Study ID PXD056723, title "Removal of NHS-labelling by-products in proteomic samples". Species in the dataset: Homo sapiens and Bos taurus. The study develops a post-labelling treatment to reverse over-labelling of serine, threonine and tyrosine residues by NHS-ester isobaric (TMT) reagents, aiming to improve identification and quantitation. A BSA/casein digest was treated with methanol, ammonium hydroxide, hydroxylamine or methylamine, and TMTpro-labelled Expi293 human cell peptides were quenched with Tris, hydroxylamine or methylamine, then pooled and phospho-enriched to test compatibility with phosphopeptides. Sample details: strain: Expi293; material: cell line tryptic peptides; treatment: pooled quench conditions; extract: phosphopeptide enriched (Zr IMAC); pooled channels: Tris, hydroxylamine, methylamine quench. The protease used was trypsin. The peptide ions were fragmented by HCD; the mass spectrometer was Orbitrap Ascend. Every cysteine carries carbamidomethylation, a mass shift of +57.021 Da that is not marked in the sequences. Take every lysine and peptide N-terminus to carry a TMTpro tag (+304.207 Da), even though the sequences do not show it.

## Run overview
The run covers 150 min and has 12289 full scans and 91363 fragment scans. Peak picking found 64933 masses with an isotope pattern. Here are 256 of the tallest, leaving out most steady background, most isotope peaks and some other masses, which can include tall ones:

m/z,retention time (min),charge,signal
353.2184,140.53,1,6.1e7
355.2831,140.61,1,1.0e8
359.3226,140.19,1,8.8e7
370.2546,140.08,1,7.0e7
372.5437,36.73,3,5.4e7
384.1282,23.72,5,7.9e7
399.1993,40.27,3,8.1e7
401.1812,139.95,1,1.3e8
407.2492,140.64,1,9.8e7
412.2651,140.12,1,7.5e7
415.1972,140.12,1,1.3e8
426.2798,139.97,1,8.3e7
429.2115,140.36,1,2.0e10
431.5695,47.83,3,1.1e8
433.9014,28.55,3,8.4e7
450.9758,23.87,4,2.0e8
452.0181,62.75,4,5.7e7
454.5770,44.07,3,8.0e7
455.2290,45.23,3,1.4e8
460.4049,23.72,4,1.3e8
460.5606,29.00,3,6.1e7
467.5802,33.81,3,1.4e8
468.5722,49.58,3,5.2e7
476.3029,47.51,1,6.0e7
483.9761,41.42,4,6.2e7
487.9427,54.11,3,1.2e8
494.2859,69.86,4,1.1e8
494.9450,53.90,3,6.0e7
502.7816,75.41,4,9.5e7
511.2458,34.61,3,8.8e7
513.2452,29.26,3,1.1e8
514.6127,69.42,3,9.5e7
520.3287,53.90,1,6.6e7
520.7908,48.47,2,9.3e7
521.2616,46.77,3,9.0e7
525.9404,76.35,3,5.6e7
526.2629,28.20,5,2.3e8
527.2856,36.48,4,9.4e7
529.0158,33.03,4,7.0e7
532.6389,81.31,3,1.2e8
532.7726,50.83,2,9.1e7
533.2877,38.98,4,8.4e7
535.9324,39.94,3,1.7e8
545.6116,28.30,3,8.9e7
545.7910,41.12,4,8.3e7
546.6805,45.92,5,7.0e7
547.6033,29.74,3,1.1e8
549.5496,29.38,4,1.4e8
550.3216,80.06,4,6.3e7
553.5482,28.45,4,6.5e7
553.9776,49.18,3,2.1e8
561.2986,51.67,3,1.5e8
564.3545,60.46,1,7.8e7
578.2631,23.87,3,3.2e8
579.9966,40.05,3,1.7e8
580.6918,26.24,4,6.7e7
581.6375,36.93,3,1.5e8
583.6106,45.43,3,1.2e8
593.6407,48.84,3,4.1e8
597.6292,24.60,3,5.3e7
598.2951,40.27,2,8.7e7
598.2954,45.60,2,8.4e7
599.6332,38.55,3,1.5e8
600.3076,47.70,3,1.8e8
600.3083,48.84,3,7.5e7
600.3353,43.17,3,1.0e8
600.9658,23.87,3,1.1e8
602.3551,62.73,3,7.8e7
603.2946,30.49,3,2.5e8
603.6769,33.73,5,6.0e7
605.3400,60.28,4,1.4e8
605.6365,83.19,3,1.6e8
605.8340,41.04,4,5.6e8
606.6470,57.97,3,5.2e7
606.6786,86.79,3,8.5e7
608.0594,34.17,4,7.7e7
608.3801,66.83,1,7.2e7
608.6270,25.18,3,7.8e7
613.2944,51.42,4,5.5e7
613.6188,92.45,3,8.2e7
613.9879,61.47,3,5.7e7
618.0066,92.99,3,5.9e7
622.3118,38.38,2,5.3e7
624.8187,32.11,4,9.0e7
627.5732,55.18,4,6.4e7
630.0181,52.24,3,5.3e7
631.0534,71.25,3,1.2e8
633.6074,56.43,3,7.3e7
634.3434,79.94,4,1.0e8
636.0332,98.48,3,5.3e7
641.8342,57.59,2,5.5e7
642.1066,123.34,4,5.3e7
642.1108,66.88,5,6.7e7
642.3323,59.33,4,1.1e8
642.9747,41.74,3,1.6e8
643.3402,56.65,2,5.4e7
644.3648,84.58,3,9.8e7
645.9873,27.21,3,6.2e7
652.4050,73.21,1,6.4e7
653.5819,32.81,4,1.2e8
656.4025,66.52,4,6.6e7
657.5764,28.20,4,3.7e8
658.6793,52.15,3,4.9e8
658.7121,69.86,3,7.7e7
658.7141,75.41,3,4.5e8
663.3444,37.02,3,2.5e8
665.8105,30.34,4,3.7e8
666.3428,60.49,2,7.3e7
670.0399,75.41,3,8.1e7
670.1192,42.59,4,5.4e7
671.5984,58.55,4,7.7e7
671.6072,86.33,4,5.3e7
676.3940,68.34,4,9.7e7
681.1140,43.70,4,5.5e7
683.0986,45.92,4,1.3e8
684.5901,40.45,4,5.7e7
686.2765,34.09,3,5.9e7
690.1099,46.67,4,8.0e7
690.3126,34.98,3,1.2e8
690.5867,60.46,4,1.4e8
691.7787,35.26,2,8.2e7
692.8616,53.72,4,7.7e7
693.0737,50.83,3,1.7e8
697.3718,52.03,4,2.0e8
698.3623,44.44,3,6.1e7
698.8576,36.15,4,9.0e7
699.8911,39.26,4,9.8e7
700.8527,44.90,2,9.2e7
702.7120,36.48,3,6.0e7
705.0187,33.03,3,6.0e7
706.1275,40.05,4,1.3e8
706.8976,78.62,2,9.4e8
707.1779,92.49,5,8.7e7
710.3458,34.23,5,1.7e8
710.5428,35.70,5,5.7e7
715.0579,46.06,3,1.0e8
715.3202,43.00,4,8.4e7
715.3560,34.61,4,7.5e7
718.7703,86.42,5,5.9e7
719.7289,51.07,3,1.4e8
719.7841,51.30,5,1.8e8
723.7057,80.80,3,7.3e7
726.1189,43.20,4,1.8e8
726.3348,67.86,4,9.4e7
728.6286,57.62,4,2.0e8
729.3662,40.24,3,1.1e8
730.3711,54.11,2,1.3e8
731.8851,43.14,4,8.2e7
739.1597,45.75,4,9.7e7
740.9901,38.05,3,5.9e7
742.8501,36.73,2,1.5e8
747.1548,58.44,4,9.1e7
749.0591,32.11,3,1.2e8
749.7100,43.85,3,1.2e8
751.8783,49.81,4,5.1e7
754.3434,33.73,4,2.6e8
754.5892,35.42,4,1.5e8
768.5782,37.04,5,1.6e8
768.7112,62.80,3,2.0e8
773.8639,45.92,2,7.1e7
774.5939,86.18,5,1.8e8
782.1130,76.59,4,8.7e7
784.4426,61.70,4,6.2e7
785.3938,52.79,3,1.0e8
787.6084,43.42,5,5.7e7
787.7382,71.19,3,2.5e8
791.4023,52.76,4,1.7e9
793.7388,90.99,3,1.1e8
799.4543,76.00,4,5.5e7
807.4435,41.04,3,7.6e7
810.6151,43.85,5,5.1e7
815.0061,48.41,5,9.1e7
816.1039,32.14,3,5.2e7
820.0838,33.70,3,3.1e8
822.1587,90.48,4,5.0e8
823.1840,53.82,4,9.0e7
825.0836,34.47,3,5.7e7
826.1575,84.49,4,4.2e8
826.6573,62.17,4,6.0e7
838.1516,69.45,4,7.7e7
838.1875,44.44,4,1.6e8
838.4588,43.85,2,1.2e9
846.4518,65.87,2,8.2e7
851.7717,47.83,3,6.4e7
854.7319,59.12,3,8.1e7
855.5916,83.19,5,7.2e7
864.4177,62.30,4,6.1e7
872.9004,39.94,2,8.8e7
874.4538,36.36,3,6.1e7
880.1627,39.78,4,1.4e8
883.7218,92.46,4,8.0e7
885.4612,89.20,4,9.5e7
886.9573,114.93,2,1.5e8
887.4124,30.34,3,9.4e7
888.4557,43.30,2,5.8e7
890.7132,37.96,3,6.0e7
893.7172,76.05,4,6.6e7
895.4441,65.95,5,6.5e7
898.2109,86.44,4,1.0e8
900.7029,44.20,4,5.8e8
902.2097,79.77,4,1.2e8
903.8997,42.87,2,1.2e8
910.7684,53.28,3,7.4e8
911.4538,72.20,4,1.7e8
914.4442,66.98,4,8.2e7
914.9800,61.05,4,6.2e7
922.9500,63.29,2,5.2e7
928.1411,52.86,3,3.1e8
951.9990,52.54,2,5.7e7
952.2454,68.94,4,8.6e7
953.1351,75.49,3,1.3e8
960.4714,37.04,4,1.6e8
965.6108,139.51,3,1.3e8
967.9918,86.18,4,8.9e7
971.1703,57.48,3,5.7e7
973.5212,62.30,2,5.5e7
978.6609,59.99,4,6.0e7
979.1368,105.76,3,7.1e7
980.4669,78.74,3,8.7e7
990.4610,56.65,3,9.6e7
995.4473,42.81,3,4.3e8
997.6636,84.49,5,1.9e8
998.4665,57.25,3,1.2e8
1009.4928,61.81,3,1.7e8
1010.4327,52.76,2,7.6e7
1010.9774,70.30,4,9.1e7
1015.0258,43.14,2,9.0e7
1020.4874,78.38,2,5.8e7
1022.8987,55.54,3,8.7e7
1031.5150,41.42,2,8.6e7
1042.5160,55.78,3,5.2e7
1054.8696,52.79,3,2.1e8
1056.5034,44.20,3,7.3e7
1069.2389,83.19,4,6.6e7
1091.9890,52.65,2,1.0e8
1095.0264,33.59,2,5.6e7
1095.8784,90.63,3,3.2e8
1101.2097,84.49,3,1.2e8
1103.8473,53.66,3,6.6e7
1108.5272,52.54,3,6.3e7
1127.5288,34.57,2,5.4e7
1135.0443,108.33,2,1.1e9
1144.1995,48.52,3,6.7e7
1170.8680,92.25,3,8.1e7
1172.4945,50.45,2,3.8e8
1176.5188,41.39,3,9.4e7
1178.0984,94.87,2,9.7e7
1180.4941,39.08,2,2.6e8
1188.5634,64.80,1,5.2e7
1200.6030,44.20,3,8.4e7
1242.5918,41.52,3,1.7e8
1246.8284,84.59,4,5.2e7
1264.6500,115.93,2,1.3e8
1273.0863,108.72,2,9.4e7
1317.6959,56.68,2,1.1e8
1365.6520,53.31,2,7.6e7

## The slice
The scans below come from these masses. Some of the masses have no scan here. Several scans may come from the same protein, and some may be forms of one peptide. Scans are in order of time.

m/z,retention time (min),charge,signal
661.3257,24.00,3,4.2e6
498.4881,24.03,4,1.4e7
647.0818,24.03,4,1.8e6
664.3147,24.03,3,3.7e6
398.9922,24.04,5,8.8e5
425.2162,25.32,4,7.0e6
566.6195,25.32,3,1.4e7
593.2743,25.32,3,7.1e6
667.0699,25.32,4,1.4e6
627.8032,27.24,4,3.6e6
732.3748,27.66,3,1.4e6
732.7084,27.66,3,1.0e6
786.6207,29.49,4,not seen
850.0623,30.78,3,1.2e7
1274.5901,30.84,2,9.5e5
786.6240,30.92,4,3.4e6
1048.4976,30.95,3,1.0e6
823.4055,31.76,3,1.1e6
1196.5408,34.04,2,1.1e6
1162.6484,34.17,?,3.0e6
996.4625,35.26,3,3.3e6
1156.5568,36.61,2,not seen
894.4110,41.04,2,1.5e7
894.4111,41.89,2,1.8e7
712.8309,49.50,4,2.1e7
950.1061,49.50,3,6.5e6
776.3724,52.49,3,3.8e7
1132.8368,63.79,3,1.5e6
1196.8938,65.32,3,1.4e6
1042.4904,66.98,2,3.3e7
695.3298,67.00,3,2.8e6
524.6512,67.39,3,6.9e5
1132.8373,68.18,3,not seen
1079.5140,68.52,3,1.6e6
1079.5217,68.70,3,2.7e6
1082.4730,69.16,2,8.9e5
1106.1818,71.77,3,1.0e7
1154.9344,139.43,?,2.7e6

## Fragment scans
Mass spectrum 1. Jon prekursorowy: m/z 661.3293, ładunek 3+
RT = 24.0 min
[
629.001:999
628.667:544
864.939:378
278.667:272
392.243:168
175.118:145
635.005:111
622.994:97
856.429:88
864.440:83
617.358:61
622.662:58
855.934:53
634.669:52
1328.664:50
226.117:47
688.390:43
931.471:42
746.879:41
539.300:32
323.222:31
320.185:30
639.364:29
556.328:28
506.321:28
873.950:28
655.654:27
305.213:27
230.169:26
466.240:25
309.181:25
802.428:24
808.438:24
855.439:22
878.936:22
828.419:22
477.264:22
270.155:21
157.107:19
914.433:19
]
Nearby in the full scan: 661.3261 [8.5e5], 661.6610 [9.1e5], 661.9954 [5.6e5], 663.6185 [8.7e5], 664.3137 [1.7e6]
Peak assignments:
629.001	prec-H3PO4³⁺ 13C
628.667	prec-H3PO4³⁺
278.667	y4²⁺
392.243	b1
175.118	y1
617.358	b3
1328.664	b10-H3PO4
226.117	internal PQ
688.390	b4
931.471	b6
746.879	y13-H3PO4²⁺
539.300	y4-NH3
320.185	y5-H3PO4²⁺
639.364	y5-H3PO4
556.328	y4
655.654	prec-NH3³⁺
305.213	whole tag
802.428	b5
855.439	b13-H3PO4²⁺
477.264	y8-H3PO4²⁺
270.155	y4-NH3²⁺
157.107	y1-H2O
Interpretation: SPQANEQSVT[Phospho]PQRR
Estimated confidence: confident

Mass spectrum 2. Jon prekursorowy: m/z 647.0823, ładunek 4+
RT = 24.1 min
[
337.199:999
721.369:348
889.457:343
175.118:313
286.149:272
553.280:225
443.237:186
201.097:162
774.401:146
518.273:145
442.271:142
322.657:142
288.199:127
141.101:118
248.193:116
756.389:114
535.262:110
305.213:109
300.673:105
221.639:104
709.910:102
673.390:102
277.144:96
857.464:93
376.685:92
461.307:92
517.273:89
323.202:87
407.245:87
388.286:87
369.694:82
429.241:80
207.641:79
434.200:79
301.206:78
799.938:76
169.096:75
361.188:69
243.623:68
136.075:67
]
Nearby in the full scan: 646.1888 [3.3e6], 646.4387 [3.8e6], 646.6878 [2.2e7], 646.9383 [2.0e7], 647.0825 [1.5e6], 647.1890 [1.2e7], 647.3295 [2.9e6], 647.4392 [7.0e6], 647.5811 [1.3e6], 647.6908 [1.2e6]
Peak assignments:
721.369	y7
889.457	y9
175.118	y1
553.280	y5
774.401	b5
442.271	b1
756.389	b5-H2O
535.262	b8-H3PO4²⁺
305.213	whole tag
300.673	b3²⁺
221.639	b1²⁺
709.910	y11²⁺
277.144	y5²⁺
857.464	y14-H3PO4²⁺
799.938	b10-H3PO4²⁺
361.188	y7²⁺
Interpretation: HASSSPES[Phospho]PKPAPAPGSHR
Estimated confidence: fairly confident

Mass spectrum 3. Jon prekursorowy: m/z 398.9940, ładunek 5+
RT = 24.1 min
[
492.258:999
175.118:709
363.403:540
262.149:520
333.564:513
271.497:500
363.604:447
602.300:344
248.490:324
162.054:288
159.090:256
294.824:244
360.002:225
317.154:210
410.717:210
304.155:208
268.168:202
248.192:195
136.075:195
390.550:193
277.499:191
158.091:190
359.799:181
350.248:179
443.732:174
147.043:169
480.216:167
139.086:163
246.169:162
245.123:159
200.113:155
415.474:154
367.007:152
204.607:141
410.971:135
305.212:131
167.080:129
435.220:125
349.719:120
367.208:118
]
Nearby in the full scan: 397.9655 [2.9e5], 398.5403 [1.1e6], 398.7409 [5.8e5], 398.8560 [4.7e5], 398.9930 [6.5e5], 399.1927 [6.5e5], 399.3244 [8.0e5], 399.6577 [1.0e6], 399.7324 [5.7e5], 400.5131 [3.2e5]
Peak assignments:
492.258	y8²⁺
175.118	y1
262.149	y2
602.300	y5
159.090	imm(W)
158.091	y1-NH3
443.732	y7²⁺
245.123	y2-NH3
305.212	whole tag
435.220	y7-NH3²⁺
Interpretation: GRS[Phospho]RS[Phospho]PQRPGWSR
Estimated confidence: fairly confident

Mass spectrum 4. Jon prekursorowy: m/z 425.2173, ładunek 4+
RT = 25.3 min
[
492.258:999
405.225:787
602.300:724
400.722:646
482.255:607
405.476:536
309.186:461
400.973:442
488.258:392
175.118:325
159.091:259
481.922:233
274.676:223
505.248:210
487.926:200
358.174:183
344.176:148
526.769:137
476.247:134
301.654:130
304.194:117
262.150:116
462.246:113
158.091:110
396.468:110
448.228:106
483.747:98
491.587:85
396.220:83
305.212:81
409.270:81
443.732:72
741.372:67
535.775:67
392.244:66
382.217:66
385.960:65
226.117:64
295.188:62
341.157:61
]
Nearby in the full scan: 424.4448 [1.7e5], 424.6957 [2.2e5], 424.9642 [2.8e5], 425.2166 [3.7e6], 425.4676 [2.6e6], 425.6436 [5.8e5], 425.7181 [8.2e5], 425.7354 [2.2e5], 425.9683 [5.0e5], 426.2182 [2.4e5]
Compared with scan 3, the neutral mass is about 293.09 Da lighter. Shared peaks include scan 3's y1, y2, y5, y7²⁺ and y8²⁺.
Peak assignments:
492.258	y8²⁺
602.300	y5
400.722	prec-H3PO4⁴⁺
309.186	b3-H3PO4²⁺
400.973	prec-H3PO4⁴⁺ 13C
175.118	y1
159.091	imm(W)
274.676	b2²⁺
505.248	y4
358.174	b3²⁺
526.769	y9-H3PO4²⁺
301.654	y5²⁺
262.150	y2
158.091	y1-NH3
448.228	y3
483.747	y8-NH3²⁺
305.212	whole tag
443.732	y7²⁺
741.372	y6-NH3
392.244	b1
382.217	internal PQR
226.117	internal PQ
341.157	internal PGW
Interpretation: SRS[Phospho]PQRPGWSR
Estimated confidence: confident

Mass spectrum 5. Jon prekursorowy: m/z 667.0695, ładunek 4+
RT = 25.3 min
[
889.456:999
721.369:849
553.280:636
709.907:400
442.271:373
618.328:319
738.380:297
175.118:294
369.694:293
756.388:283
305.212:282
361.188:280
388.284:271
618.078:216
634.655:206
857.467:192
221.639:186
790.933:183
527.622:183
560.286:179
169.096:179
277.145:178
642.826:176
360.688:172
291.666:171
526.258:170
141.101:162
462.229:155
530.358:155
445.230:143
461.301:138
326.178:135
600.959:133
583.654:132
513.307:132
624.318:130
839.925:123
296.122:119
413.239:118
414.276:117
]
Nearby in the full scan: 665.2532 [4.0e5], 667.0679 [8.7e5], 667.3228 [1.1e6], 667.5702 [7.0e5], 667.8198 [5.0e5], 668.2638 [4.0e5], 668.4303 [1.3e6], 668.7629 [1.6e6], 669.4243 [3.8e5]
Against scan 2, this peptide measures about 79.95 Da heavier. Recurring here: scan 2's b1²⁺, y1, y5, y5²⁺, y7, y7²⁺, y9 and y11²⁺.
Peak assignments:
889.456	y9
721.369	y7
553.280	y5
709.907	y11²⁺
442.271	b1
175.118	y1
756.388	b5-H3PO4
305.212	whole tag
361.188	y7²⁺
857.467	y14-H3PO4²⁺
221.639	b1²⁺
169.096	internal PA
277.145	y5²⁺
291.666	b3-H2O²⁺
141.101	internal PA-CO
530.358	internal PK
445.230	y9²⁺
513.307	b2
624.318	y6
839.925	b10-H3PO4²⁺
414.276	a1
Interpretation: HASSS[Phospho]PES[Phospho]PKPAPAPGSHR
Estimated confidence: tentative
Next best: HAS[Phospho]SSPES[Phospho]PKPAPAPGSHR [doubtful]; HASS[Phospho]SPES[Phospho]PKPAPAPGSHR [doubtful]
Localization is not certain.

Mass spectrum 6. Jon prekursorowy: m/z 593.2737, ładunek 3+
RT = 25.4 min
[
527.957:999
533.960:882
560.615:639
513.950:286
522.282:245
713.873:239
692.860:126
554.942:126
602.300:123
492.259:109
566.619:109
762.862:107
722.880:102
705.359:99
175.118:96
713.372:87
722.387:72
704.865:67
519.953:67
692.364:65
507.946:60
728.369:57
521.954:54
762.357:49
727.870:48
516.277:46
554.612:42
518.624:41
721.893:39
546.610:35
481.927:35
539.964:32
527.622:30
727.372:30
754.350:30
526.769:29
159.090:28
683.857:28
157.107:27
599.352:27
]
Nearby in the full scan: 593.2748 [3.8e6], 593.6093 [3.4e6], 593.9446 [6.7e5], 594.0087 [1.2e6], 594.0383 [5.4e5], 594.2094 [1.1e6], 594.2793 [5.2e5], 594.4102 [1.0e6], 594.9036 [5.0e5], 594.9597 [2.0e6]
Compared with scan 4, this peptide measures about 79.96 Da heavier. The peaks in common include that scan's y1, y5 and y8²⁺.
Peak assignments:
560.615	prec-H3PO4³⁺
602.300	y5
492.259	y8²⁺
175.118	y1
526.769	y9-H3PO4²⁺
159.090	imm(W)
157.107	y1-H2O
Interpretation: S[Phospho]RS[Phospho]PQRPGWSR
Estimated confidence: fairly confident

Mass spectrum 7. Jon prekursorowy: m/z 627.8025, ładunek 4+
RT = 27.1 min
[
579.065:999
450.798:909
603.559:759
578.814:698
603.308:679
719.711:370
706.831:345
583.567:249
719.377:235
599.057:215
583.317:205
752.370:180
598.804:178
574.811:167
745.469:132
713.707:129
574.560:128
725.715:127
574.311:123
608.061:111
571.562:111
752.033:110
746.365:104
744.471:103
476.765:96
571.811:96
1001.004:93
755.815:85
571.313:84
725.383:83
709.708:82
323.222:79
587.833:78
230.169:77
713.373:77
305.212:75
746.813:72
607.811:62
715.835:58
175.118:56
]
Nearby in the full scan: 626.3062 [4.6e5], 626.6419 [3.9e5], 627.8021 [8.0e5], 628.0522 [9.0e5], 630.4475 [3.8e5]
Peak assignments:
450.798	y5²⁺
603.559	prec-H3PO4⁴⁺ 13C
603.308	prec-H3PO4⁴⁺
476.765	b6-H3PO4²⁺
755.815	b11-H3PO4²⁺
305.212	whole tag
Interpretation: T[Phospho]PSRHSCSGSS[Phospho]PPRVK
Estimated confidence: doubtful
Next best: TPS[Phospho]RHSCSGSS[Phospho]PPRVK [doubtful]; TPSRHS[Phospho]CSGSS[Phospho]PPRVK [doubtful]
Localization is not certain.

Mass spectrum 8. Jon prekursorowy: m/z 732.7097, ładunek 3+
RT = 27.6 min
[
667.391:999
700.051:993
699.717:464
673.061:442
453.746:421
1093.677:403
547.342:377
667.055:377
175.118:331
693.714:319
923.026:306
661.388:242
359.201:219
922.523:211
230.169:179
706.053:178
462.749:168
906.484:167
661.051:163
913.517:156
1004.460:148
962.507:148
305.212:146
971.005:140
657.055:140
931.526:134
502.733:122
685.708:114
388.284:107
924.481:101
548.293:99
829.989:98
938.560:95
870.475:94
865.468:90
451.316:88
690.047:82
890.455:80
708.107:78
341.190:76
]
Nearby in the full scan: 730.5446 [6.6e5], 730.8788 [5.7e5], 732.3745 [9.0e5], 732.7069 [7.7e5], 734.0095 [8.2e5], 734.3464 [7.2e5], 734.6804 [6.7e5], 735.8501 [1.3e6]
Peak assignments:
700.051	prec-H3PO4³⁺ 13C
699.717	prec-H3PO4³⁺
453.746	y8-H3PO4²⁺
1093.677	b5-H3PO4
547.342	b5-H3PO4²⁺
175.118	y1
359.201	y3
906.484	y8-H3PO4
1004.460	y8
305.212	whole tag
502.733	y8²⁺
341.190	y3-H2O
Interpretation: VKSST[Phospho]PPRQS[Phospho]PSR isolated at M+1
Estimated confidence: doubtful
Next best: VKSST[Phospho]PPRQSPS[Phospho]R isolated at M+1 [doubtful]
Localization is not certain.

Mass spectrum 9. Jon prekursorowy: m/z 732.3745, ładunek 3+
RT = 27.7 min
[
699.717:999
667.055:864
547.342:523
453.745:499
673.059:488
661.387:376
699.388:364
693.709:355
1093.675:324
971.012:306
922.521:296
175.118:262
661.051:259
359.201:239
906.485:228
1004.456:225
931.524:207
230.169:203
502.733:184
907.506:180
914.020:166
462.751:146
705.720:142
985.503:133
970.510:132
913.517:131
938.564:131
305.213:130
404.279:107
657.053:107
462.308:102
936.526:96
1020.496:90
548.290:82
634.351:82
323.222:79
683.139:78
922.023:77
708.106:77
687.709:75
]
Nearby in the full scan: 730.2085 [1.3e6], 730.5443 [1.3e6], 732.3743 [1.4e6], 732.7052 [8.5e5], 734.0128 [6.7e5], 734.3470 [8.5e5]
Peak assignments:
699.717	prec-H3PO4³⁺
547.342	b5-H3PO4²⁺
453.745	y8-H3PO4²⁺
1093.675	b5-H3PO4
175.118	y1
359.201	y3
906.485	y8-H3PO4
1004.456	y8
502.733	y8²⁺
305.213	whole tag
404.279	b1
462.308	b3²⁺
Interpretation: VKSST[Phospho]PPRQS[Phospho]PSR
Estimated confidence: fairly confident

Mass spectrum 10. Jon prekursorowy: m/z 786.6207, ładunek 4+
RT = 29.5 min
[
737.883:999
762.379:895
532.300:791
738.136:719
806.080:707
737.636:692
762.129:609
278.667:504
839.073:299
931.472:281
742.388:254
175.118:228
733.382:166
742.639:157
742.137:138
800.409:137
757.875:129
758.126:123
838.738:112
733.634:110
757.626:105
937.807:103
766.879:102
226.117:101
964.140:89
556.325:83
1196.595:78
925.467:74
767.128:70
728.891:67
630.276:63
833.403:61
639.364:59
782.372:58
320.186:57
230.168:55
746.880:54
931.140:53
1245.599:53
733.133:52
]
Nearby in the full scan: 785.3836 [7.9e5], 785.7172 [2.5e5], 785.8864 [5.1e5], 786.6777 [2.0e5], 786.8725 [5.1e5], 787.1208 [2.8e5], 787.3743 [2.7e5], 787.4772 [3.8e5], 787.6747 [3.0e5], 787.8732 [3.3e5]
Compared with scan 1, the neutral mass is about 1161.49 Da heavier. The peaks in common include that scan's y1, y4 and y4²⁺.
Peak assignments:
762.379	prec-H3PO4⁴⁺ 13C
532.300	b3-H3PO4
762.129	prec-H3PO4⁴⁺
278.667	y4²⁺
839.073	y22³⁺ 13C
175.118	y1
838.738	y22³⁺
556.325	y4
1196.595	y10-H3PO4
630.276	b3
639.364	y5-H3PO4
782.372	prec-NH3⁴⁺
320.186	y5-H3PO4²⁺
746.880	y13-H3PO4²⁺
1245.599	b21-H3PO4²⁺
Interpretation: SGT[Phospho]PPRQGSITSPQANEQSVT[Phospho]PQRR
Estimated confidence: tentative
Next best: S[Phospho]GTPPRQGSITSPQANEQSVT[Phospho]PQRR [doubtful]
Localization is not certain.

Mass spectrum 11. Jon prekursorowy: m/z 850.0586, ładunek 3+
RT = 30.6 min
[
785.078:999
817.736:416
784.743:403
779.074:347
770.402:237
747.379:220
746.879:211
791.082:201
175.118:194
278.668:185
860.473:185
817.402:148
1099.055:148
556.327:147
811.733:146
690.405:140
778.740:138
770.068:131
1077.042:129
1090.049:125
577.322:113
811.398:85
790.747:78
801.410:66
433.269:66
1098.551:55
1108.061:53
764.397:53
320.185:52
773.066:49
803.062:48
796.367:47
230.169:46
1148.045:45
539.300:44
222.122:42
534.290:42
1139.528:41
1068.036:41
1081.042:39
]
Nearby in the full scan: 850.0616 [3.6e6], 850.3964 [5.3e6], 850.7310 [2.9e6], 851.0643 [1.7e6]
Against scan 1, the neutral mass is about 566.19 Da heavier. Recurring here: scan 1's y1, y4 and y4²⁺.
Peak assignments:
817.736	prec-H3PO4³⁺ 13C
747.379	y13-H3PO4²⁺ 13C
746.879	y13-H3PO4²⁺
175.118	y1
278.668	y4²⁺
860.473	b6-H3PO4
817.402	prec-H3PO4³⁺
556.327	y4
690.405	b4
577.322	b3
433.269	b1
320.185	y5-H3PO4²⁺
539.300	y4-NH3
Interpretation: QGSITS[Phospho]PQANEQSVT[Phospho]PQRR
Estimated confidence: leaning
Next best: QGSIT[Phospho]SPQANEQSVT[Phospho]PQRR [doubtful]; QGSITS[Phospho]PQANEQS[Phospho]VTPQRR [doubtful]
Localization is not certain.

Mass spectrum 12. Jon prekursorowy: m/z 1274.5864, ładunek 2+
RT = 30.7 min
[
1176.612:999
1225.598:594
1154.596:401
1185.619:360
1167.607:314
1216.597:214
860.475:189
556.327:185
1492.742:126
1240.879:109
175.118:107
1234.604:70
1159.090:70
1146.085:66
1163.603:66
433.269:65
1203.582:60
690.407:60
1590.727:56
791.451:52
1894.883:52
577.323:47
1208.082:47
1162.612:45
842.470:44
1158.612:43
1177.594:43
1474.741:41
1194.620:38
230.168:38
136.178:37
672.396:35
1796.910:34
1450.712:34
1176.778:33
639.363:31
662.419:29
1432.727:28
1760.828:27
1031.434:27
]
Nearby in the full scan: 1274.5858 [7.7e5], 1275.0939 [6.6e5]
Peak assignments:
1225.598	prec-H3PO4²⁺
860.475	b6-H3PO4
556.327	y4
1492.742	y13-H3PO4
175.118	y1
433.269	b1
690.407	b4
1590.727	y13
791.451	b5
1894.883	b15-H3PO4
577.323	b3
672.396	b4-H2O
639.363	y5-H3PO4
Interpretation: QGSITS[Phospho]PQANEQSVT[Phospho]PQRR
Estimated confidence: fairly confident
Next best: QGSITS[Phospho]PQANEQS[Phospho]VTPQRR [doubtful]
Localization is not certain.

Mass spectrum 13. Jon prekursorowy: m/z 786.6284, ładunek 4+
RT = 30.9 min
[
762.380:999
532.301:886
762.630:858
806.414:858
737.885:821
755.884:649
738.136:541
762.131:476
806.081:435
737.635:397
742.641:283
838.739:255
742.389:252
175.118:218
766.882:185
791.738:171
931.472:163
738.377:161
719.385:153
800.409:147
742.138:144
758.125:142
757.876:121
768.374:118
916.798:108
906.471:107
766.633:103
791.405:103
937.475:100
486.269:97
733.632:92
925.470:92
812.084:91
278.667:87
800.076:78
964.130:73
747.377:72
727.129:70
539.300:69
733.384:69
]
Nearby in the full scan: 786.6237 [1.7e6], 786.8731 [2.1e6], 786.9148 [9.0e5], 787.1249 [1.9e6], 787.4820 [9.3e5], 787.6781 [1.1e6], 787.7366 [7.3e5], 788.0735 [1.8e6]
Peak assignments:
762.380	prec-H3PO4⁴⁺ 13C
532.301	b3-H3PO4
762.630	prec-H3PO4⁴⁺ 13C2
755.884	y13²⁺
762.131	prec-H3PO4⁴⁺
838.739	y22³⁺
175.118	y1
768.374	b12-H3PO4²⁺
486.269	y8²⁺
278.667	y4²⁺
747.377	y13-NH3²⁺
539.300	y4-NH3
Interpretation: SGT[Phospho]PPRQGSITS[Phospho]PQANEQSVTPQRR
Estimated confidence: doubtful
Next best: SGT[Phospho]PPRQGS[Phospho]ITSPQANEQSVTPQRR [doubtful]; S[Phospho]GTPPRQGSITS[Phospho]PQANEQSVTPQRR [doubtful]
Localization is not certain.

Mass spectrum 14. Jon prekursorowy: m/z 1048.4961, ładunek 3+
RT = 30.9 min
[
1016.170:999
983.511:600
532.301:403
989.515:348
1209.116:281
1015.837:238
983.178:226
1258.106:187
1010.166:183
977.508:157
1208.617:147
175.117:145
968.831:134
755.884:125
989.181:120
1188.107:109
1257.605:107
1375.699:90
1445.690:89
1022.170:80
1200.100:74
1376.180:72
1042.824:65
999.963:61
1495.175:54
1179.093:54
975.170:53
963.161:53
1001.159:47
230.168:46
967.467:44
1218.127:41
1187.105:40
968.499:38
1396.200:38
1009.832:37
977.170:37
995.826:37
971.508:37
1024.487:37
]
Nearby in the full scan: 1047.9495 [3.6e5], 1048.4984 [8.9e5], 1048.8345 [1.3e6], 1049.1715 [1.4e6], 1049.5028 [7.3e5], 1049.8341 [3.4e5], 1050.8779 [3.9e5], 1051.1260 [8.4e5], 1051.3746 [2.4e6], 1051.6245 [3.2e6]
Peak assignments:
532.301	b3-H3PO4
1209.116	y22-H3PO4²⁺ 13C
1015.837	prec-H3PO4³⁺
1258.106	y22²⁺ 13C
1208.617	y22-H3PO4²⁺
175.117	y1
755.884	y13²⁺
1257.605	y22²⁺
1200.100	y21-H2O²⁺
1042.824	prec-NH3³⁺
Interpretation: SGT[Phospho]PPRQGSITS[Phospho]PQANEQSVTPQRR
Estimated confidence: doubtful
Next best: S[Phospho]GTPPRQGSITS[Phospho]PQANEQSVTPQRR [doubtful]
Localization is not certain.

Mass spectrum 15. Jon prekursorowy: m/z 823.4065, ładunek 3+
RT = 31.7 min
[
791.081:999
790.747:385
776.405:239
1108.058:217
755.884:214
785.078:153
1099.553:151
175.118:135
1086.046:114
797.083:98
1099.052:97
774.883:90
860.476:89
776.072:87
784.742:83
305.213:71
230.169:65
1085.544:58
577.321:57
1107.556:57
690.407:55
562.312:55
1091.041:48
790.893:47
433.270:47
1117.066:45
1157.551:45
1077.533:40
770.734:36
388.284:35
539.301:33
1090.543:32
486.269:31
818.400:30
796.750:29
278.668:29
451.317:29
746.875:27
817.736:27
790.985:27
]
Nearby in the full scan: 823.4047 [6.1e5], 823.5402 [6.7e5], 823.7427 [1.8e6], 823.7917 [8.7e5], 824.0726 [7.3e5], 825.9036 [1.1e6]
Compared with scan 12, this peptide measures about 79.96 Da lighter. Shared peaks include that scan's b1, b3, b4 and y1.
Peak assignments:
791.081	prec-H3PO4³⁺ 13C
790.747	prec-H3PO4³⁺
755.884	y13²⁺
175.118	y1
860.476	b6-H3PO4
305.213	whole tag
577.321	b3
690.407	b4
433.270	b1
539.301	y4-NH3
486.269	y8²⁺
278.668	y4²⁺
746.875	y13-H2O²⁺
817.736	prec-NH3³⁺
Interpretation: QGSITS[Phospho]PQANEQSVTPQRR
Estimated confidence: leaning
Next best: QGSIT[Phospho]SPQANEQSVTPQRR [doubtful]
Localization is not certain.

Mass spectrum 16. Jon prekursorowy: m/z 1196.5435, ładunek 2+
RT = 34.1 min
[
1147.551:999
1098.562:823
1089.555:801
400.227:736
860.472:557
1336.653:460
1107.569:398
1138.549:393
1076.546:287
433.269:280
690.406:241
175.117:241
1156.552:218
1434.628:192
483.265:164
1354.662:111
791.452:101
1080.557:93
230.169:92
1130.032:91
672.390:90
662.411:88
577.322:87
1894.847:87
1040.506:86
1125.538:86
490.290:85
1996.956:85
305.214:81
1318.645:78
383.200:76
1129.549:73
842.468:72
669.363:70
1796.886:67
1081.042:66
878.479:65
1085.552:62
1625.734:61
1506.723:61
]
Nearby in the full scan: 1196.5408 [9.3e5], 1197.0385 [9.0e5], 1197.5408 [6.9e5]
Against scan 12, this peptide measures about 156.09 Da lighter. The peaks in common include that scan's b1, b3, b4, b5 and y1. Moved by the same mass: that scan's y13 to 1434.628 (y12 here).
Peak assignments:
1147.551	prec-H3PO4²⁺
400.227	y3
860.472	b6-H3PO4
1336.653	y12-H3PO4
433.269	b1
690.406	b4
175.117	y1
1434.628	y12
483.265	y4-H3PO4
791.452	b5
672.390	b4-H2O
662.411	a4
577.322	b3
1040.506	y9-H3PO4
490.290	b2
305.214	whole tag
383.200	y3-NH3
669.363	y6-H3PO4
1625.734	b12
Interpretation: QGSITS[Phospho]PQANEQSVT[Phospho]PQR
Estimated confidence: confident

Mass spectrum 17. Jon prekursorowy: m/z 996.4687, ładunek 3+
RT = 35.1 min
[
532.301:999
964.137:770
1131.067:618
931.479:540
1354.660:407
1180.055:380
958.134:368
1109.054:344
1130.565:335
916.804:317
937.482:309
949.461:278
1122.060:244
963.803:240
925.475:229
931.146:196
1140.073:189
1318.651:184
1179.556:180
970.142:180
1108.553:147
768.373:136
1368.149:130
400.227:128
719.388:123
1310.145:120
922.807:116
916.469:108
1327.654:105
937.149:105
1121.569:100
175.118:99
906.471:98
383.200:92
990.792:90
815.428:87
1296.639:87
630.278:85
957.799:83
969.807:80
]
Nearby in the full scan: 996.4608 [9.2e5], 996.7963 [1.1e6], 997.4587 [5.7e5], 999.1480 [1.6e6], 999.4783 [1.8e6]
Peak assignments:
532.301	b3-H3PO4
964.137	prec-H3PO4³⁺ 13C
1131.067	y21-H3PO4²⁺ 13C
1354.660	y12
1180.055	y21²⁺ 13C
1130.565	y21-H3PO4²⁺
963.803	prec-H3PO4³⁺
1179.556	y21²⁺
768.373	b12-H3PO4²⁺
400.227	y3
175.118	y1
383.200	y3-NH3
990.792	prec-NH3³⁺
815.428	y7
630.278	b3
Interpretation: SGT[Phospho]PPRQGSITS[Phospho]PQANEQSVTPQR
Estimated confidence: tentative
Next best: S[Phospho]GTPPRQGSITS[Phospho]PQANEQSVTPQR [doubtful]; SGT[Phospho]PPRQGS[Phospho]ITSPQANEQSVTPQR [doubtful]
Localization is not certain.

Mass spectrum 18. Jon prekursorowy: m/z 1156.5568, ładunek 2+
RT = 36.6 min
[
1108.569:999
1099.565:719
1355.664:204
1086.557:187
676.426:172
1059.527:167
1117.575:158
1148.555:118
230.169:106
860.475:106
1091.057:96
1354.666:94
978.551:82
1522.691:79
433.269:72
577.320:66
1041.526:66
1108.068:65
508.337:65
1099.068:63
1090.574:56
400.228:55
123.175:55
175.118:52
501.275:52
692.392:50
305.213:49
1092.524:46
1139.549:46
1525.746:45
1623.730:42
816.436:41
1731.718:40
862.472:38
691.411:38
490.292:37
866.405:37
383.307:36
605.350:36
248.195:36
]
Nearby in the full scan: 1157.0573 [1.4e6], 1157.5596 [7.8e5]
Compared with scan 16, the neutral mass is about 79.97 Da lighter. Shared peaks include scan 16's b1, b2, b3, y1 and y3. Shifted by that mass: that scan's y12 to 1354.666.
Peak assignments:
860.475	b6-H3PO4
1354.666	y12
433.269	b1
577.320	b3
400.228	y3
175.118	y1
501.275	y4
305.213	whole tag
490.292	b2
Interpretation: QGSITS[Phospho]PQANEQSVTPQR
Estimated confidence: leaning
Next best: QGSIT[Phospho]SPQANEQSVTPQR [doubtful]
Localization is not certain.

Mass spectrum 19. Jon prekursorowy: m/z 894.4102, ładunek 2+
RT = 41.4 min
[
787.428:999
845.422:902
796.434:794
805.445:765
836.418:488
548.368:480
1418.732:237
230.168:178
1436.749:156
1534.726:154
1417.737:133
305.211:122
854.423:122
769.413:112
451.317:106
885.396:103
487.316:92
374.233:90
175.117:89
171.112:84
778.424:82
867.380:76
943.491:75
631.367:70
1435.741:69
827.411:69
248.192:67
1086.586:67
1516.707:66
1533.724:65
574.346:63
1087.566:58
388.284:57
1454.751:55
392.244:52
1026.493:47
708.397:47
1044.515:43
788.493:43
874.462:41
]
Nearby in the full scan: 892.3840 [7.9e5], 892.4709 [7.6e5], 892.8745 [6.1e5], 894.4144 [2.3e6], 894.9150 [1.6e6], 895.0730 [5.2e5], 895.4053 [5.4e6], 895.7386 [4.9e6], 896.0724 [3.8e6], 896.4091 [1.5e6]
Peak assignments:
845.422	prec-H3PO4²⁺
805.445	y4
548.368	y2
305.211	whole tag
451.317	y1
885.396	prec-H2O²⁺
487.316	b2-H2O
631.367	b4-H3PO4
574.346	b3-H3PO4
392.244	b1
708.397	y3
874.462	y5-H3PO4
Interpretation: SLS[Phospho]GSS[Phospho]PCPK
Estimated confidence: leaning
Next best: S[Phospho]LSGSS[Phospho]PCPK [doubtful]; SLSGS[Phospho]S[Phospho]PCPK [doubtful]
Localization is not certain.

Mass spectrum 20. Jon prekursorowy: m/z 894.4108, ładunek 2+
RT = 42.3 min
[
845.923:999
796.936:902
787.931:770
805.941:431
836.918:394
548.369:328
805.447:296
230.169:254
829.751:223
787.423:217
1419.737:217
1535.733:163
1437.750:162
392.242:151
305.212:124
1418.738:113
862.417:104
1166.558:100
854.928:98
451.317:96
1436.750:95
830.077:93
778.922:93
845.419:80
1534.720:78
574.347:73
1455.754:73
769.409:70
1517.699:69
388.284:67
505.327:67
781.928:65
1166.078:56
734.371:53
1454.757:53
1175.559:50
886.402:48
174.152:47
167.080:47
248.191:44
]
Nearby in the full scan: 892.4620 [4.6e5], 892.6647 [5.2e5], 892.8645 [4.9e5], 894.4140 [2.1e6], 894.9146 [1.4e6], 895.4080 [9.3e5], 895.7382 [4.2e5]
Peak assignments:
548.369	y2
805.447	y4
392.242	b1
305.212	whole tag
451.317	y1
845.419	prec-H3PO4²⁺
574.347	b3-H3PO4
505.327	b2
Interpretation: SLS[Phospho]GSS[Phospho]PCPK
Estimated confidence: leaning
Next best: SLS[Phospho]GS[Phospho]SPCPK [doubtful]; SLSGS[Phospho]S[Phospho]PCPK [doubtful]
Localization is not certain.

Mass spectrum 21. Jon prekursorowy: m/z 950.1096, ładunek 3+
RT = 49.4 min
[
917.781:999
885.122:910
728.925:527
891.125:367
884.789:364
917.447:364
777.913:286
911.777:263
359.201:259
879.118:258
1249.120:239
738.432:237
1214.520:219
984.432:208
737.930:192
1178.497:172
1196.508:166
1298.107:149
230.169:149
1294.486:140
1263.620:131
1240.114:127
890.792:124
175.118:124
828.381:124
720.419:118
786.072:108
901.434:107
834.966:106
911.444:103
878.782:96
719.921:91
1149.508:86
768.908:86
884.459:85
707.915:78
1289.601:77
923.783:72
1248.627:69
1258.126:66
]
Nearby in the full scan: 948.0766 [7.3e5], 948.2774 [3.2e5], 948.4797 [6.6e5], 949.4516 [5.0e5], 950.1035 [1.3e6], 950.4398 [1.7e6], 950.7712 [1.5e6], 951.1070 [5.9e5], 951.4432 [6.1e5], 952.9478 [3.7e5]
Peak assignments:
917.781	prec-H3PO4³⁺ 13C
728.925	y10-H3PO4²⁺
917.447	prec-H3PO4³⁺
777.913	y10²⁺
359.201	y3
984.432	b6-H3PO4
1196.508	b8-H3PO4
1294.486	b8
175.118	y1
828.381	b4
834.966	y12-H3PO4²⁺
768.908	y10-H2O²⁺
Interpretation: SCFESS[Phospho]PDPELKSRT[Phospho]PSR
Estimated confidence: tentative
Next best: SCFESS[Phospho]PDPELKS[Phospho]RTPSR [doubtful]; SCFES[Phospho]SPDPELKSRT[Phospho]PSR [doubtful]; SCFES[Phospho]SPDPELKS[Phospho]RTPSR [doubtful]
Localization is not certain.

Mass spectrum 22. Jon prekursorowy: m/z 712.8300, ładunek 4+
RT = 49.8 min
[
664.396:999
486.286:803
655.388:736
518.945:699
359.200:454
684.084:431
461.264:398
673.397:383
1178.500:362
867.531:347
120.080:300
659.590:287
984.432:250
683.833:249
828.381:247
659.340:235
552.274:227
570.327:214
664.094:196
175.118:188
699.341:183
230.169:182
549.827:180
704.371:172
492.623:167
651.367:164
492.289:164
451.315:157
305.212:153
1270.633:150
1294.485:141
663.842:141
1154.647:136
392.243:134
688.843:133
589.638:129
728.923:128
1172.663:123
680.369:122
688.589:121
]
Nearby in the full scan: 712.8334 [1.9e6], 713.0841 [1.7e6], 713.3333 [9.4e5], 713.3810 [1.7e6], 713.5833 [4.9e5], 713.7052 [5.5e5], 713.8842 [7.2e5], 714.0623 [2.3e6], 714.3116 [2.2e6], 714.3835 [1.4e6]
Peak assignments:
518.945	y10³⁺
359.200	y3
120.080	imm(F)
984.432	b6-H3PO4
828.381	b4
552.274	b2
175.118	y1
699.341	b3
305.212	whole tag
1294.485	b8
392.243	b1
589.638	y12³⁺
728.923	y10-H3PO4²⁺
Interpretation: SCFESS[Phospho]PDPELKSRT[Phospho]PSR
Estimated confidence: tentative
Next best: SCFES[Phospho]SPDPELKSRT[Phospho]PSR [doubtful]; SCFESS[Phospho]PDPELKS[Phospho]RTPSR [doubtful]; SCFES[Phospho]SPDPELKS[Phospho]RTPSR [doubtful]
Localization is not certain.

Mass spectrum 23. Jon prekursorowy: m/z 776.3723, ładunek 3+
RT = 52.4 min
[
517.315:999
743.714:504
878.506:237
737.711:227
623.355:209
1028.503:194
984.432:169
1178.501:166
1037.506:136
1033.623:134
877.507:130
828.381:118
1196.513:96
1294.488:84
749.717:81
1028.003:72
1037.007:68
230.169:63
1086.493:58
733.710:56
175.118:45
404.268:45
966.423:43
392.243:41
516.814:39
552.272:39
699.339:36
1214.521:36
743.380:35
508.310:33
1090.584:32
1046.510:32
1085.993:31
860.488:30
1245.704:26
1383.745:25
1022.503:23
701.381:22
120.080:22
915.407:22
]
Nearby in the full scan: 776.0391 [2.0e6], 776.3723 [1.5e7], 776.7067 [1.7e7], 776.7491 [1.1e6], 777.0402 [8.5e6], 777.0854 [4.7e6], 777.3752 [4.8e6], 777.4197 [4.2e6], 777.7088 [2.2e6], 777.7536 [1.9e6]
Peak assignments:
517.315	y6²⁺
743.714	prec-H3PO4³⁺
623.355	y8²⁺
984.432	b6-H3PO4
1033.623	y6
828.381	b4
1196.513	b8-H3PO4
1294.488	b8
1028.003	b13-H3PO4²⁺
175.118	y1
404.268	y4²⁺
392.243	b1
552.272	b2
699.339	b3
508.310	y6-H2O²⁺
1245.704	y8
701.381	y10-H3PO4²⁺
120.080	imm(F)
915.407	b5
Interpretation: SCFESS[Phospho]PDPELKSR
Estimated confidence: confident

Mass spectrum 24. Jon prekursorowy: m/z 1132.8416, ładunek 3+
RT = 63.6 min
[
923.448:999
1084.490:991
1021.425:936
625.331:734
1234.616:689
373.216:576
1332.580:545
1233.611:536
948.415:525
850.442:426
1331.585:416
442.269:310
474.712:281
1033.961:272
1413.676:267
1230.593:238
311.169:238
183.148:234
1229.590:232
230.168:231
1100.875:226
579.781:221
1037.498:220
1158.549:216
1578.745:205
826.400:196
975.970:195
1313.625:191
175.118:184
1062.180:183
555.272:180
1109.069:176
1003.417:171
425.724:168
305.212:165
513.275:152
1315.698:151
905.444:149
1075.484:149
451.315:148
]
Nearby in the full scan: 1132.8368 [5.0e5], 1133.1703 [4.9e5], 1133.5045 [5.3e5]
Peak assignments:
923.448	y9-H3PO4
1021.425	y9
625.331	b4-H3PO4
1234.616	y12-H3PO4 13C
373.216	y3
1332.580	y12 13C
1233.611	y12-H3PO4
948.415	b6
850.442	b6-H3PO4
1331.585	y12
442.269	b1
474.712	b6²⁺
1413.676	b11-H3PO4
1230.593	b9 13C
311.169	internal PVN
1229.590	b9
579.781	b8²⁺
1037.498	y10-H3PO4
1158.549	b8
826.400	y8-H3PO4
175.118	y1
555.272	internal PLSQE
1003.417	y9-H2O
425.724	b6-H3PO4²⁺
305.212	whole tag
513.275	y5-H3PO4
Interpretation: HGGS[Phospho]PQPLATT[Phospho]PLSQEPVNPPSEAS[Phospho]PTR
Estimated confidence: leaning
Next best: HGGS[Phospho]PQPLATTPLS[Phospho]QEPVNPPSEAS[Phospho]PTR [doubtful]; HGGS[Phospho]PQPLAT[Phospho]TPLSQEPVNPPSEAS[Phospho]PTR [doubtful]
Localization is not certain.

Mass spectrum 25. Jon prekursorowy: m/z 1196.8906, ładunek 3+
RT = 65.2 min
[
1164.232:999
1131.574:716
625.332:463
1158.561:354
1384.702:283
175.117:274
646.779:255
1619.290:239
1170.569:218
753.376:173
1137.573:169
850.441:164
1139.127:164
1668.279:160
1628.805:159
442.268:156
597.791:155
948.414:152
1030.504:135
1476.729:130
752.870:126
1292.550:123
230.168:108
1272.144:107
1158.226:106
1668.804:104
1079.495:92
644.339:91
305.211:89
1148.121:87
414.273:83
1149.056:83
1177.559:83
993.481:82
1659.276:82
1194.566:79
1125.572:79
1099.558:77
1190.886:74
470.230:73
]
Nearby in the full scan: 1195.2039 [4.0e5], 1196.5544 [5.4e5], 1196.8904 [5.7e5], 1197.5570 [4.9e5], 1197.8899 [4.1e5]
Peak assignments:
1164.232	prec-H3PO4³⁺
625.332	b4-H3PO4
1158.561	b8
1384.702	y26-H3PO4²⁺
175.117	y1
646.779	y11²⁺
753.376	y14-H3PO4²⁺
850.441	b6-H3PO4
442.268	b1
597.791	y11-H3PO4²⁺
948.414	b6
1030.504	y19-H3PO4²⁺
1292.550	y11
1272.144	y24-H3PO4²⁺
1079.495	y19²⁺
644.339	y5
305.211	whole tag
414.273	a1
1149.056	b19²⁺
993.481	b16²⁺
1194.566	y11-H3PO4
1190.886	prec-H2O³⁺
470.230	internal PTRD
Interpretation: HGGS[Phospho]PQPLATTPLSQEPVN[Deamidated]PPSEAS[Phospho]PTRDR
Estimated confidence: fairly confident

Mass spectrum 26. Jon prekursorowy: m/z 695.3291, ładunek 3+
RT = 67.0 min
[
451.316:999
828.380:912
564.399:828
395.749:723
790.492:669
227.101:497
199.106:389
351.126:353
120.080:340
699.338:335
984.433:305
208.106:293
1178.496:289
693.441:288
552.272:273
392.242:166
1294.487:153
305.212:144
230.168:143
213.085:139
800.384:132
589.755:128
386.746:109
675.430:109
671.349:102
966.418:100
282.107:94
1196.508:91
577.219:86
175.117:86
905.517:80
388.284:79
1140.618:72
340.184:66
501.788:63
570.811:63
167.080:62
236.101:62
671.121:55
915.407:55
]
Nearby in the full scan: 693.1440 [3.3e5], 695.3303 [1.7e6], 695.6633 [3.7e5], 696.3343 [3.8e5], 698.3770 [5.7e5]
Compared with scan 23, the neutral mass is about 243.13 Da lighter. Shared peaks include scan 23's b1, b2, b3, b4, b5 and b8. Moved by the same mass, divided by the ion's charge: scan 23's y6 to 790.492 (y4 here), y6²⁺ to 395.749 (y4²⁺ here), y8²⁺ to 501.788 (y6²⁺ here).
Peak assignments:
451.316	y1
828.380	b4
564.399	y2
395.749	y4²⁺
790.492	y4
227.101	internal PE
199.106	internal PE-CO
120.080	imm(F)
699.338	b3
984.433	b6-H3PO4
693.441	y3
552.272	b2
392.242	b1
1294.487	b8
305.212	whole tag
213.085	internal PD
800.384	a4
386.746	y4-H2O²⁺
675.430	y3-H2O
671.349	a3
1196.508	b8-H3PO4
905.517	y5
340.184	internal PEL
501.788	y6²⁺
915.407	b5
Interpretation: SCFESS[Phospho]PDPELK
Estimated confidence: fairly confident

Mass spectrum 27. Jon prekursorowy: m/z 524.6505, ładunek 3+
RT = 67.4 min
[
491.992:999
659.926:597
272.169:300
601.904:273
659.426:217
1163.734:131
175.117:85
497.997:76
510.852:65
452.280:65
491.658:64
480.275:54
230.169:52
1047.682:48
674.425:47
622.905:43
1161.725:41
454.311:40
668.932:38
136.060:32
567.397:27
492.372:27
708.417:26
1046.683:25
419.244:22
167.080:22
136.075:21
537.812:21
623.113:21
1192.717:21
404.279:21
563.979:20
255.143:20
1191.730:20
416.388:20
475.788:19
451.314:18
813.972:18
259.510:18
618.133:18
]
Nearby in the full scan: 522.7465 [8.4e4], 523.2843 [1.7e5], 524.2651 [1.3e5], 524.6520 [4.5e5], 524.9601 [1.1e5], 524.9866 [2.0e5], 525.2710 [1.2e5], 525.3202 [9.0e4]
Peak assignments:
491.992	prec-H3PO4³⁺
272.169	y2
601.904	b6-H3PO4²⁺
175.117	y1
510.852	b4²⁺
454.311	b3²⁺
567.397	b5²⁺
404.279	b1
255.143	y2-NH3
Interpretation: VKAIIS[Phospho]PR
Estimated confidence: confident

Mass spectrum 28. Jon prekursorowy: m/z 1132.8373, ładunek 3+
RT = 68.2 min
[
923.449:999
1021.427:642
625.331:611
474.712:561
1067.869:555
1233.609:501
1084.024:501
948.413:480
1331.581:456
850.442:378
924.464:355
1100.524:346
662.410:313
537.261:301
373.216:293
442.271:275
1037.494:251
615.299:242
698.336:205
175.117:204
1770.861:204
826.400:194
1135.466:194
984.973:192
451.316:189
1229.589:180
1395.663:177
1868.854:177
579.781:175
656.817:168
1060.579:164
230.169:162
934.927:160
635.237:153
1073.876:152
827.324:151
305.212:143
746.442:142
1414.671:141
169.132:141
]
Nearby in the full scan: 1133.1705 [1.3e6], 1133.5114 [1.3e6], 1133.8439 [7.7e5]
Peak assignments:
923.449	y9-H3PO4
1021.427	y9
625.331	b4-H3PO4
474.712	b6²⁺
1233.609	y12-H3PO4
948.413	b6
1331.581	y12
850.442	b6-H3PO4
373.216	y3
442.271	b1
1037.494	y10-H3PO4
615.299	b9²⁺
175.117	y1
826.400	y8-H3PO4
1135.466	y10
1229.589	b9
579.781	b8²⁺
656.817	b10-H3PO4²⁺
1060.579	b8-H3PO4
827.324	y7
305.212	whole tag
Interpretation: HGGS[Phospho]PQPLAT[Phospho]TPLSQEPVNPPSEAS[Phospho]PTR
Estimated confidence: tentative
Next best: HGGS[Phospho]PQPLATT[Phospho]PLSQEPVNPPSEAS[Phospho]PTR [doubtful]; HGGS[Phospho]PQPLAT[Phospho]TPLSQEPVNPPS[Phospho]EASPTR [doubtful]; HGGS[Phospho]PQPLATTPLS[Phospho]QEPVNPPSEAS[Phospho]PTR [doubtful]
Localization is not certain.

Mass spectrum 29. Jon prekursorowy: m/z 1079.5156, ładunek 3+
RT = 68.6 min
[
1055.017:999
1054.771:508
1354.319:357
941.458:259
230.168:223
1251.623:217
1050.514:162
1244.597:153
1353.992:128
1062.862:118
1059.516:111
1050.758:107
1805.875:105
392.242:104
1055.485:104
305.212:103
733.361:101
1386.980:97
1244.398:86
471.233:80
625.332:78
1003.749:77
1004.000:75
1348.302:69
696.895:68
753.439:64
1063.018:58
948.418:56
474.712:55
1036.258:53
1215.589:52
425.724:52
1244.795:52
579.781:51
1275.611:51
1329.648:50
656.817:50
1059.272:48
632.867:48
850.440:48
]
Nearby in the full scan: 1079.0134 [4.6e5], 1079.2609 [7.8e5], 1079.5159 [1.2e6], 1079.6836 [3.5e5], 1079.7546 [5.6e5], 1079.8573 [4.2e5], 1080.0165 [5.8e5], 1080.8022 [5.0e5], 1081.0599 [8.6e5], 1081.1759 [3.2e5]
Peak assignments:
941.458	y9
1251.623	y12
1805.875	y17
305.212	whole tag
471.233	y9²⁺
625.332	b4-H3PO4
948.418	b6
474.712	b6²⁺
425.724	b6-H3PO4²⁺
579.781	b8²⁺
656.817	b10-H2O²⁺
850.440	b6-H3PO4
Interpretation: HGGS[Phospho]PQPLATTPLSQEPVNPPSEASPTR
Estimated confidence: tentative

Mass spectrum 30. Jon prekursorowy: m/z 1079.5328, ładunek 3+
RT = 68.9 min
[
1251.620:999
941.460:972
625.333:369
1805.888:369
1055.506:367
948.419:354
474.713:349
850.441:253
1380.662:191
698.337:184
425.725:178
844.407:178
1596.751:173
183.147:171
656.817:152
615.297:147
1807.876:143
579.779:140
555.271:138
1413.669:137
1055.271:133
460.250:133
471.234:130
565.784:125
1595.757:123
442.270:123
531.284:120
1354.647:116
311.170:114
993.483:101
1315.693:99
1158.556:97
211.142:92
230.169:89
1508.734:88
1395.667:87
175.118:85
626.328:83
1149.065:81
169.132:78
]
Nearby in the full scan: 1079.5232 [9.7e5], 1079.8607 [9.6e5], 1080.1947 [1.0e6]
Against scan 25, this peptide measures about 352.07 Da lighter. Shared peaks include that scan's b1, b6, b8, b16²⁺ and y1.
Peak assignments:
1251.620	y12
941.460	y9
625.333	b4-H3PO4
1805.888	y17
1055.506	y10
948.419	b6
474.713	b6²⁺
850.441	b6-H3PO4
1380.662	y13
425.725	b6-H3PO4²⁺
844.407	y8
1596.751	y15 13C
183.147	internal PL-CO
656.817	b10-H2O²⁺
615.297	b9²⁺
579.779	b8²⁺
555.271	internal PLSQE
1413.669	b11-H2O
460.250	y4
471.234	y9²⁺
1595.757	y15
442.270	b1
531.284	y5
311.170	internal PVN
993.483	b16²⁺
1158.556	b8
211.142	internal PL
1508.734	y14
175.118	y1
Interpretation: HGGS[Phospho]PQPLATTPLSQEPVNPPSEASPTR
Estimated confidence: confident

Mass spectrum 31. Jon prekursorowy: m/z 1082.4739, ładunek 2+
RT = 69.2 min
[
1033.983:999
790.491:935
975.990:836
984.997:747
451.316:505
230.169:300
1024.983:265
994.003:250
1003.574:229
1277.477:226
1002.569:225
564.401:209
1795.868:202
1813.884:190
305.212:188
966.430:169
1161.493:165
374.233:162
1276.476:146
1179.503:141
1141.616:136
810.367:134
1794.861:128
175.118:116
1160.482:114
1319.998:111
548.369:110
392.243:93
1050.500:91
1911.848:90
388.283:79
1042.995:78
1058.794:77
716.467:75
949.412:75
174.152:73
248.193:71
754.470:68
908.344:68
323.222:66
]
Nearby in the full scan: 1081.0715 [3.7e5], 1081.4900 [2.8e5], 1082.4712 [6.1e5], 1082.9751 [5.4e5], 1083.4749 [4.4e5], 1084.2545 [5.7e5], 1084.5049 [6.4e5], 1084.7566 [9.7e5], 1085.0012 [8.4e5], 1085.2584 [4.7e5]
Relative to scan 26, the neutral mass is about 79.97 Da heavier. Recurring here: that scan's y1, y2 and y4. Shifted by that mass: scan 26's b4 to 908.344.
Peak assignments:
790.491	y4
451.316	y1
1003.574	y6 13C
1277.477	b8-H3PO4 13C
1002.569	y6
564.401	y2
305.212	whole tag
1276.476	b8-H3PO4
810.367	b4-H3PO4
908.344	b4
Interpretation: S[Phospho]CFESS[Phospho]PDPELK
Estimated confidence: leaning
Next best: S[Phospho]CFES[Phospho]SPDPELK [doubtful]
Localization is not certain.

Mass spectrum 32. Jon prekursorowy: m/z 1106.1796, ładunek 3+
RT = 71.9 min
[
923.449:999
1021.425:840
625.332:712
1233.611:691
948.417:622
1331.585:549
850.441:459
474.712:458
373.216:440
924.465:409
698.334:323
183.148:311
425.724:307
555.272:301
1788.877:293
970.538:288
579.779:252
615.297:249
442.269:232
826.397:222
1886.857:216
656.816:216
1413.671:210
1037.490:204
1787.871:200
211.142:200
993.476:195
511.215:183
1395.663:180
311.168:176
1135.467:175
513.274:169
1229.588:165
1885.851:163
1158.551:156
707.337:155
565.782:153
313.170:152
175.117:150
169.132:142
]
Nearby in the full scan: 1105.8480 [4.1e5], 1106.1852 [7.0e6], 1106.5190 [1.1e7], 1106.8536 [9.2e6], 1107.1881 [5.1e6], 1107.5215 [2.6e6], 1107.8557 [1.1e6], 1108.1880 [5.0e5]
Against scan 30, this peptide measures about 79.94 Da heavier. Shared peaks include that scan's b1, b6, b6²⁺, b8, b8²⁺, b9²⁺, b16²⁺ and y1. Shifted by that mass, divided by the ion's charge: that scan's y9²⁺ to 511.215, y10 to 1135.467, y12 to 1331.585, y17 to 1885.851.
Peak assignments:
923.449	y9-H3PO4
1021.425	y9
625.332	b4-H3PO4
1233.611	y12-H3PO4
948.417	b6
1331.585	y12
850.441	b6-H3PO4
474.712	b6²⁺
373.216	y3
183.148	internal PL-CO
425.724	b6-H3PO4²⁺
555.272	internal PLSQE
1788.877	y17-H3PO4 13C
579.779	b8²⁺
615.297	b9²⁺
442.269	b1
826.397	y8-H3PO4
1886.857	y17 13C
656.816	b10-H2O²⁺
1413.671	b11-H2O
1037.490	y10-H3PO4
1787.871	y17-H3PO4
211.142	internal PL
993.476	b16²⁺
511.215	y9²⁺
311.168	internal PVN
1135.467	y10
513.274	y5-H3PO4
1229.588	b9
1885.851	y17
1158.551	b8
707.337	b11-H2O²⁺
313.170	b4-H3PO4²⁺
175.117	y1
Interpretation: HGGS[Phospho]PQPLATTPLSQEPVNPPSEAS[Phospho]PTR
Estimated confidence: fairly confident

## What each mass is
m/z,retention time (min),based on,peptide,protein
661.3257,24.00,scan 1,SPQANEQSVT[Phospho]PQRR,SRRM2
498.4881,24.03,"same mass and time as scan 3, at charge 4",GRS[Phospho]RS[Phospho]PQRPGWSR,SRRM2
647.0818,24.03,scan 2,HASSSPES[Phospho]PKPAPAPGSHR,SRRM2
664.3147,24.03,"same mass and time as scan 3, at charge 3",GRS[Phospho]RS[Phospho]PQRPGWSR,SRRM2
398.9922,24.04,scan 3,GRS[Phospho]RS[Phospho]PQRPGWSR,SRRM2
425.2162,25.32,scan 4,SRS[Phospho]PQRPGWSR,SRRM2
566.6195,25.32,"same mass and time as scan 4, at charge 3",SRS[Phospho]PQRPGWSR,SRRM2
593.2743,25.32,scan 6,S[Phospho]RS[Phospho]PQRPGWSR,SRRM2
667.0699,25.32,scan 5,HASSS[Phospho]PES[Phospho]PKPAPAPGSHR (site uncertain),SRRM2
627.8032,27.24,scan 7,T[Phospho]PSRHSCSGSS[Phospho]PPRVK (only a guess),"SRRM2, if the peptide is right"
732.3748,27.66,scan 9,VKSST[Phospho]PPRQS[Phospho]PSR,SRRM2
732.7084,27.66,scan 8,VKSST[Phospho]PPRQS[Phospho]PSR isolated at M+1 (only a guess),"SRRM2, if the peptide is right"
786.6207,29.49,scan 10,SGT[Phospho]PPRQGSITSPQANEQSVT[Phospho]PQRR (site uncertain),SRRM2
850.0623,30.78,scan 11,QGSITS[Phospho]PQANEQSVT[Phospho]PQRR (site uncertain),SRRM2
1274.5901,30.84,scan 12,QGSITS[Phospho]PQANEQSVT[Phospho]PQRR (site uncertain),SRRM2
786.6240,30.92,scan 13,SGT[Phospho]PPRQGSITS[Phospho]PQANEQSVTPQRR (only a guess),"SRRM2, if the peptide is right"
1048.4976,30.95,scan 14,SGT[Phospho]PPRQGSITS[Phospho]PQANEQSVTPQRR (only a guess),"SRRM2, if the peptide is right"
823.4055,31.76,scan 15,QGSITS[Phospho]PQANEQSVTPQRR (site uncertain),SRRM2
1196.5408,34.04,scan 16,QGSITS[Phospho]PQANEQSVT[Phospho]PQR,SRRM2
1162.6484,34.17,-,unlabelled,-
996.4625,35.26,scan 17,SGT[Phospho]PPRQGSITS[Phospho]PQANEQSVTPQR (site uncertain),SRRM2
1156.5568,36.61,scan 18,QGSITS[Phospho]PQANEQSVTPQR (site uncertain),SRRM2
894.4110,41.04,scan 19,SLS[Phospho]GSS[Phospho]PCPK (site uncertain),SRRM2
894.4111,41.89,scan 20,SLS[Phospho]GSS[Phospho]PCPK (site uncertain),SRRM2
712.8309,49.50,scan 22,SCFESS[Phospho]PDPELKSRT[Phospho]PSR (site uncertain),SRRM2
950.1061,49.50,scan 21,SCFESS[Phospho]PDPELKSRT[Phospho]PSR (site uncertain),SRRM2
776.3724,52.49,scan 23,SCFESS[Phospho]PDPELKSR,SRRM2
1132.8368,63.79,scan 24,HGGS[Phospho]PQPLATT[Phospho]PLSQEPVNPPSEAS[Phospho]PTR (site uncertain),SRRM2
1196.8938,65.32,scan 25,HGGS[Phospho]PQPLATTPLSQEPVN[Deamidated]PPSEAS[Phospho]PTRDR,SRRM2
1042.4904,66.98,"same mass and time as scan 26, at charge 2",SCFESS[Phospho]PDPELK,SRRM2
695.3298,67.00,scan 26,SCFESS[Phospho]PDPELK,SRRM2
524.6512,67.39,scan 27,VKAIIS[Phospho]PR,SRRM2
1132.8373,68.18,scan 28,HGGS[Phospho]PQPLAT[Phospho]TPLSQEPVNPPSEAS[Phospho]PTR (only a guess),"SRRM2, if the peptide is right"
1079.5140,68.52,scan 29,HGGS[Phospho]PQPLATTPLSQEPVNPPSEASPTR (uncertain),"SRRM2, if the peptide is right"
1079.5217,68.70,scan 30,HGGS[Phospho]PQPLATTPLSQEPVNPPSEASPTR,SRRM2
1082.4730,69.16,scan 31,S[Phospho]CFESS[Phospho]PDPELK (site uncertain),SRRM2
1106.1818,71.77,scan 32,HGGS[Phospho]PQPLATTPLSQEPVNPPSEAS[Phospho]PTR,SRRM2
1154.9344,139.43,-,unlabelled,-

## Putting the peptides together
- Scans 1, 2, 3, 4, 5, 6, 9, 10, 11, 12, 15, 16, 17, 18, 19, 20, 21, 22, 23, 24, 25, 26, 27, 30, 31 and 32: 16 peptides of Serine/arginine repetitive matrix protein 2 (SRRM2, Q9UQ35). These scans cover residues 374-403, 433-451, 532-544, 778-787, 846-888, 899-911 and 919-926 of its 2752 residues. Scans 7, 8, 13, 14, 28 and 29 may belong here too.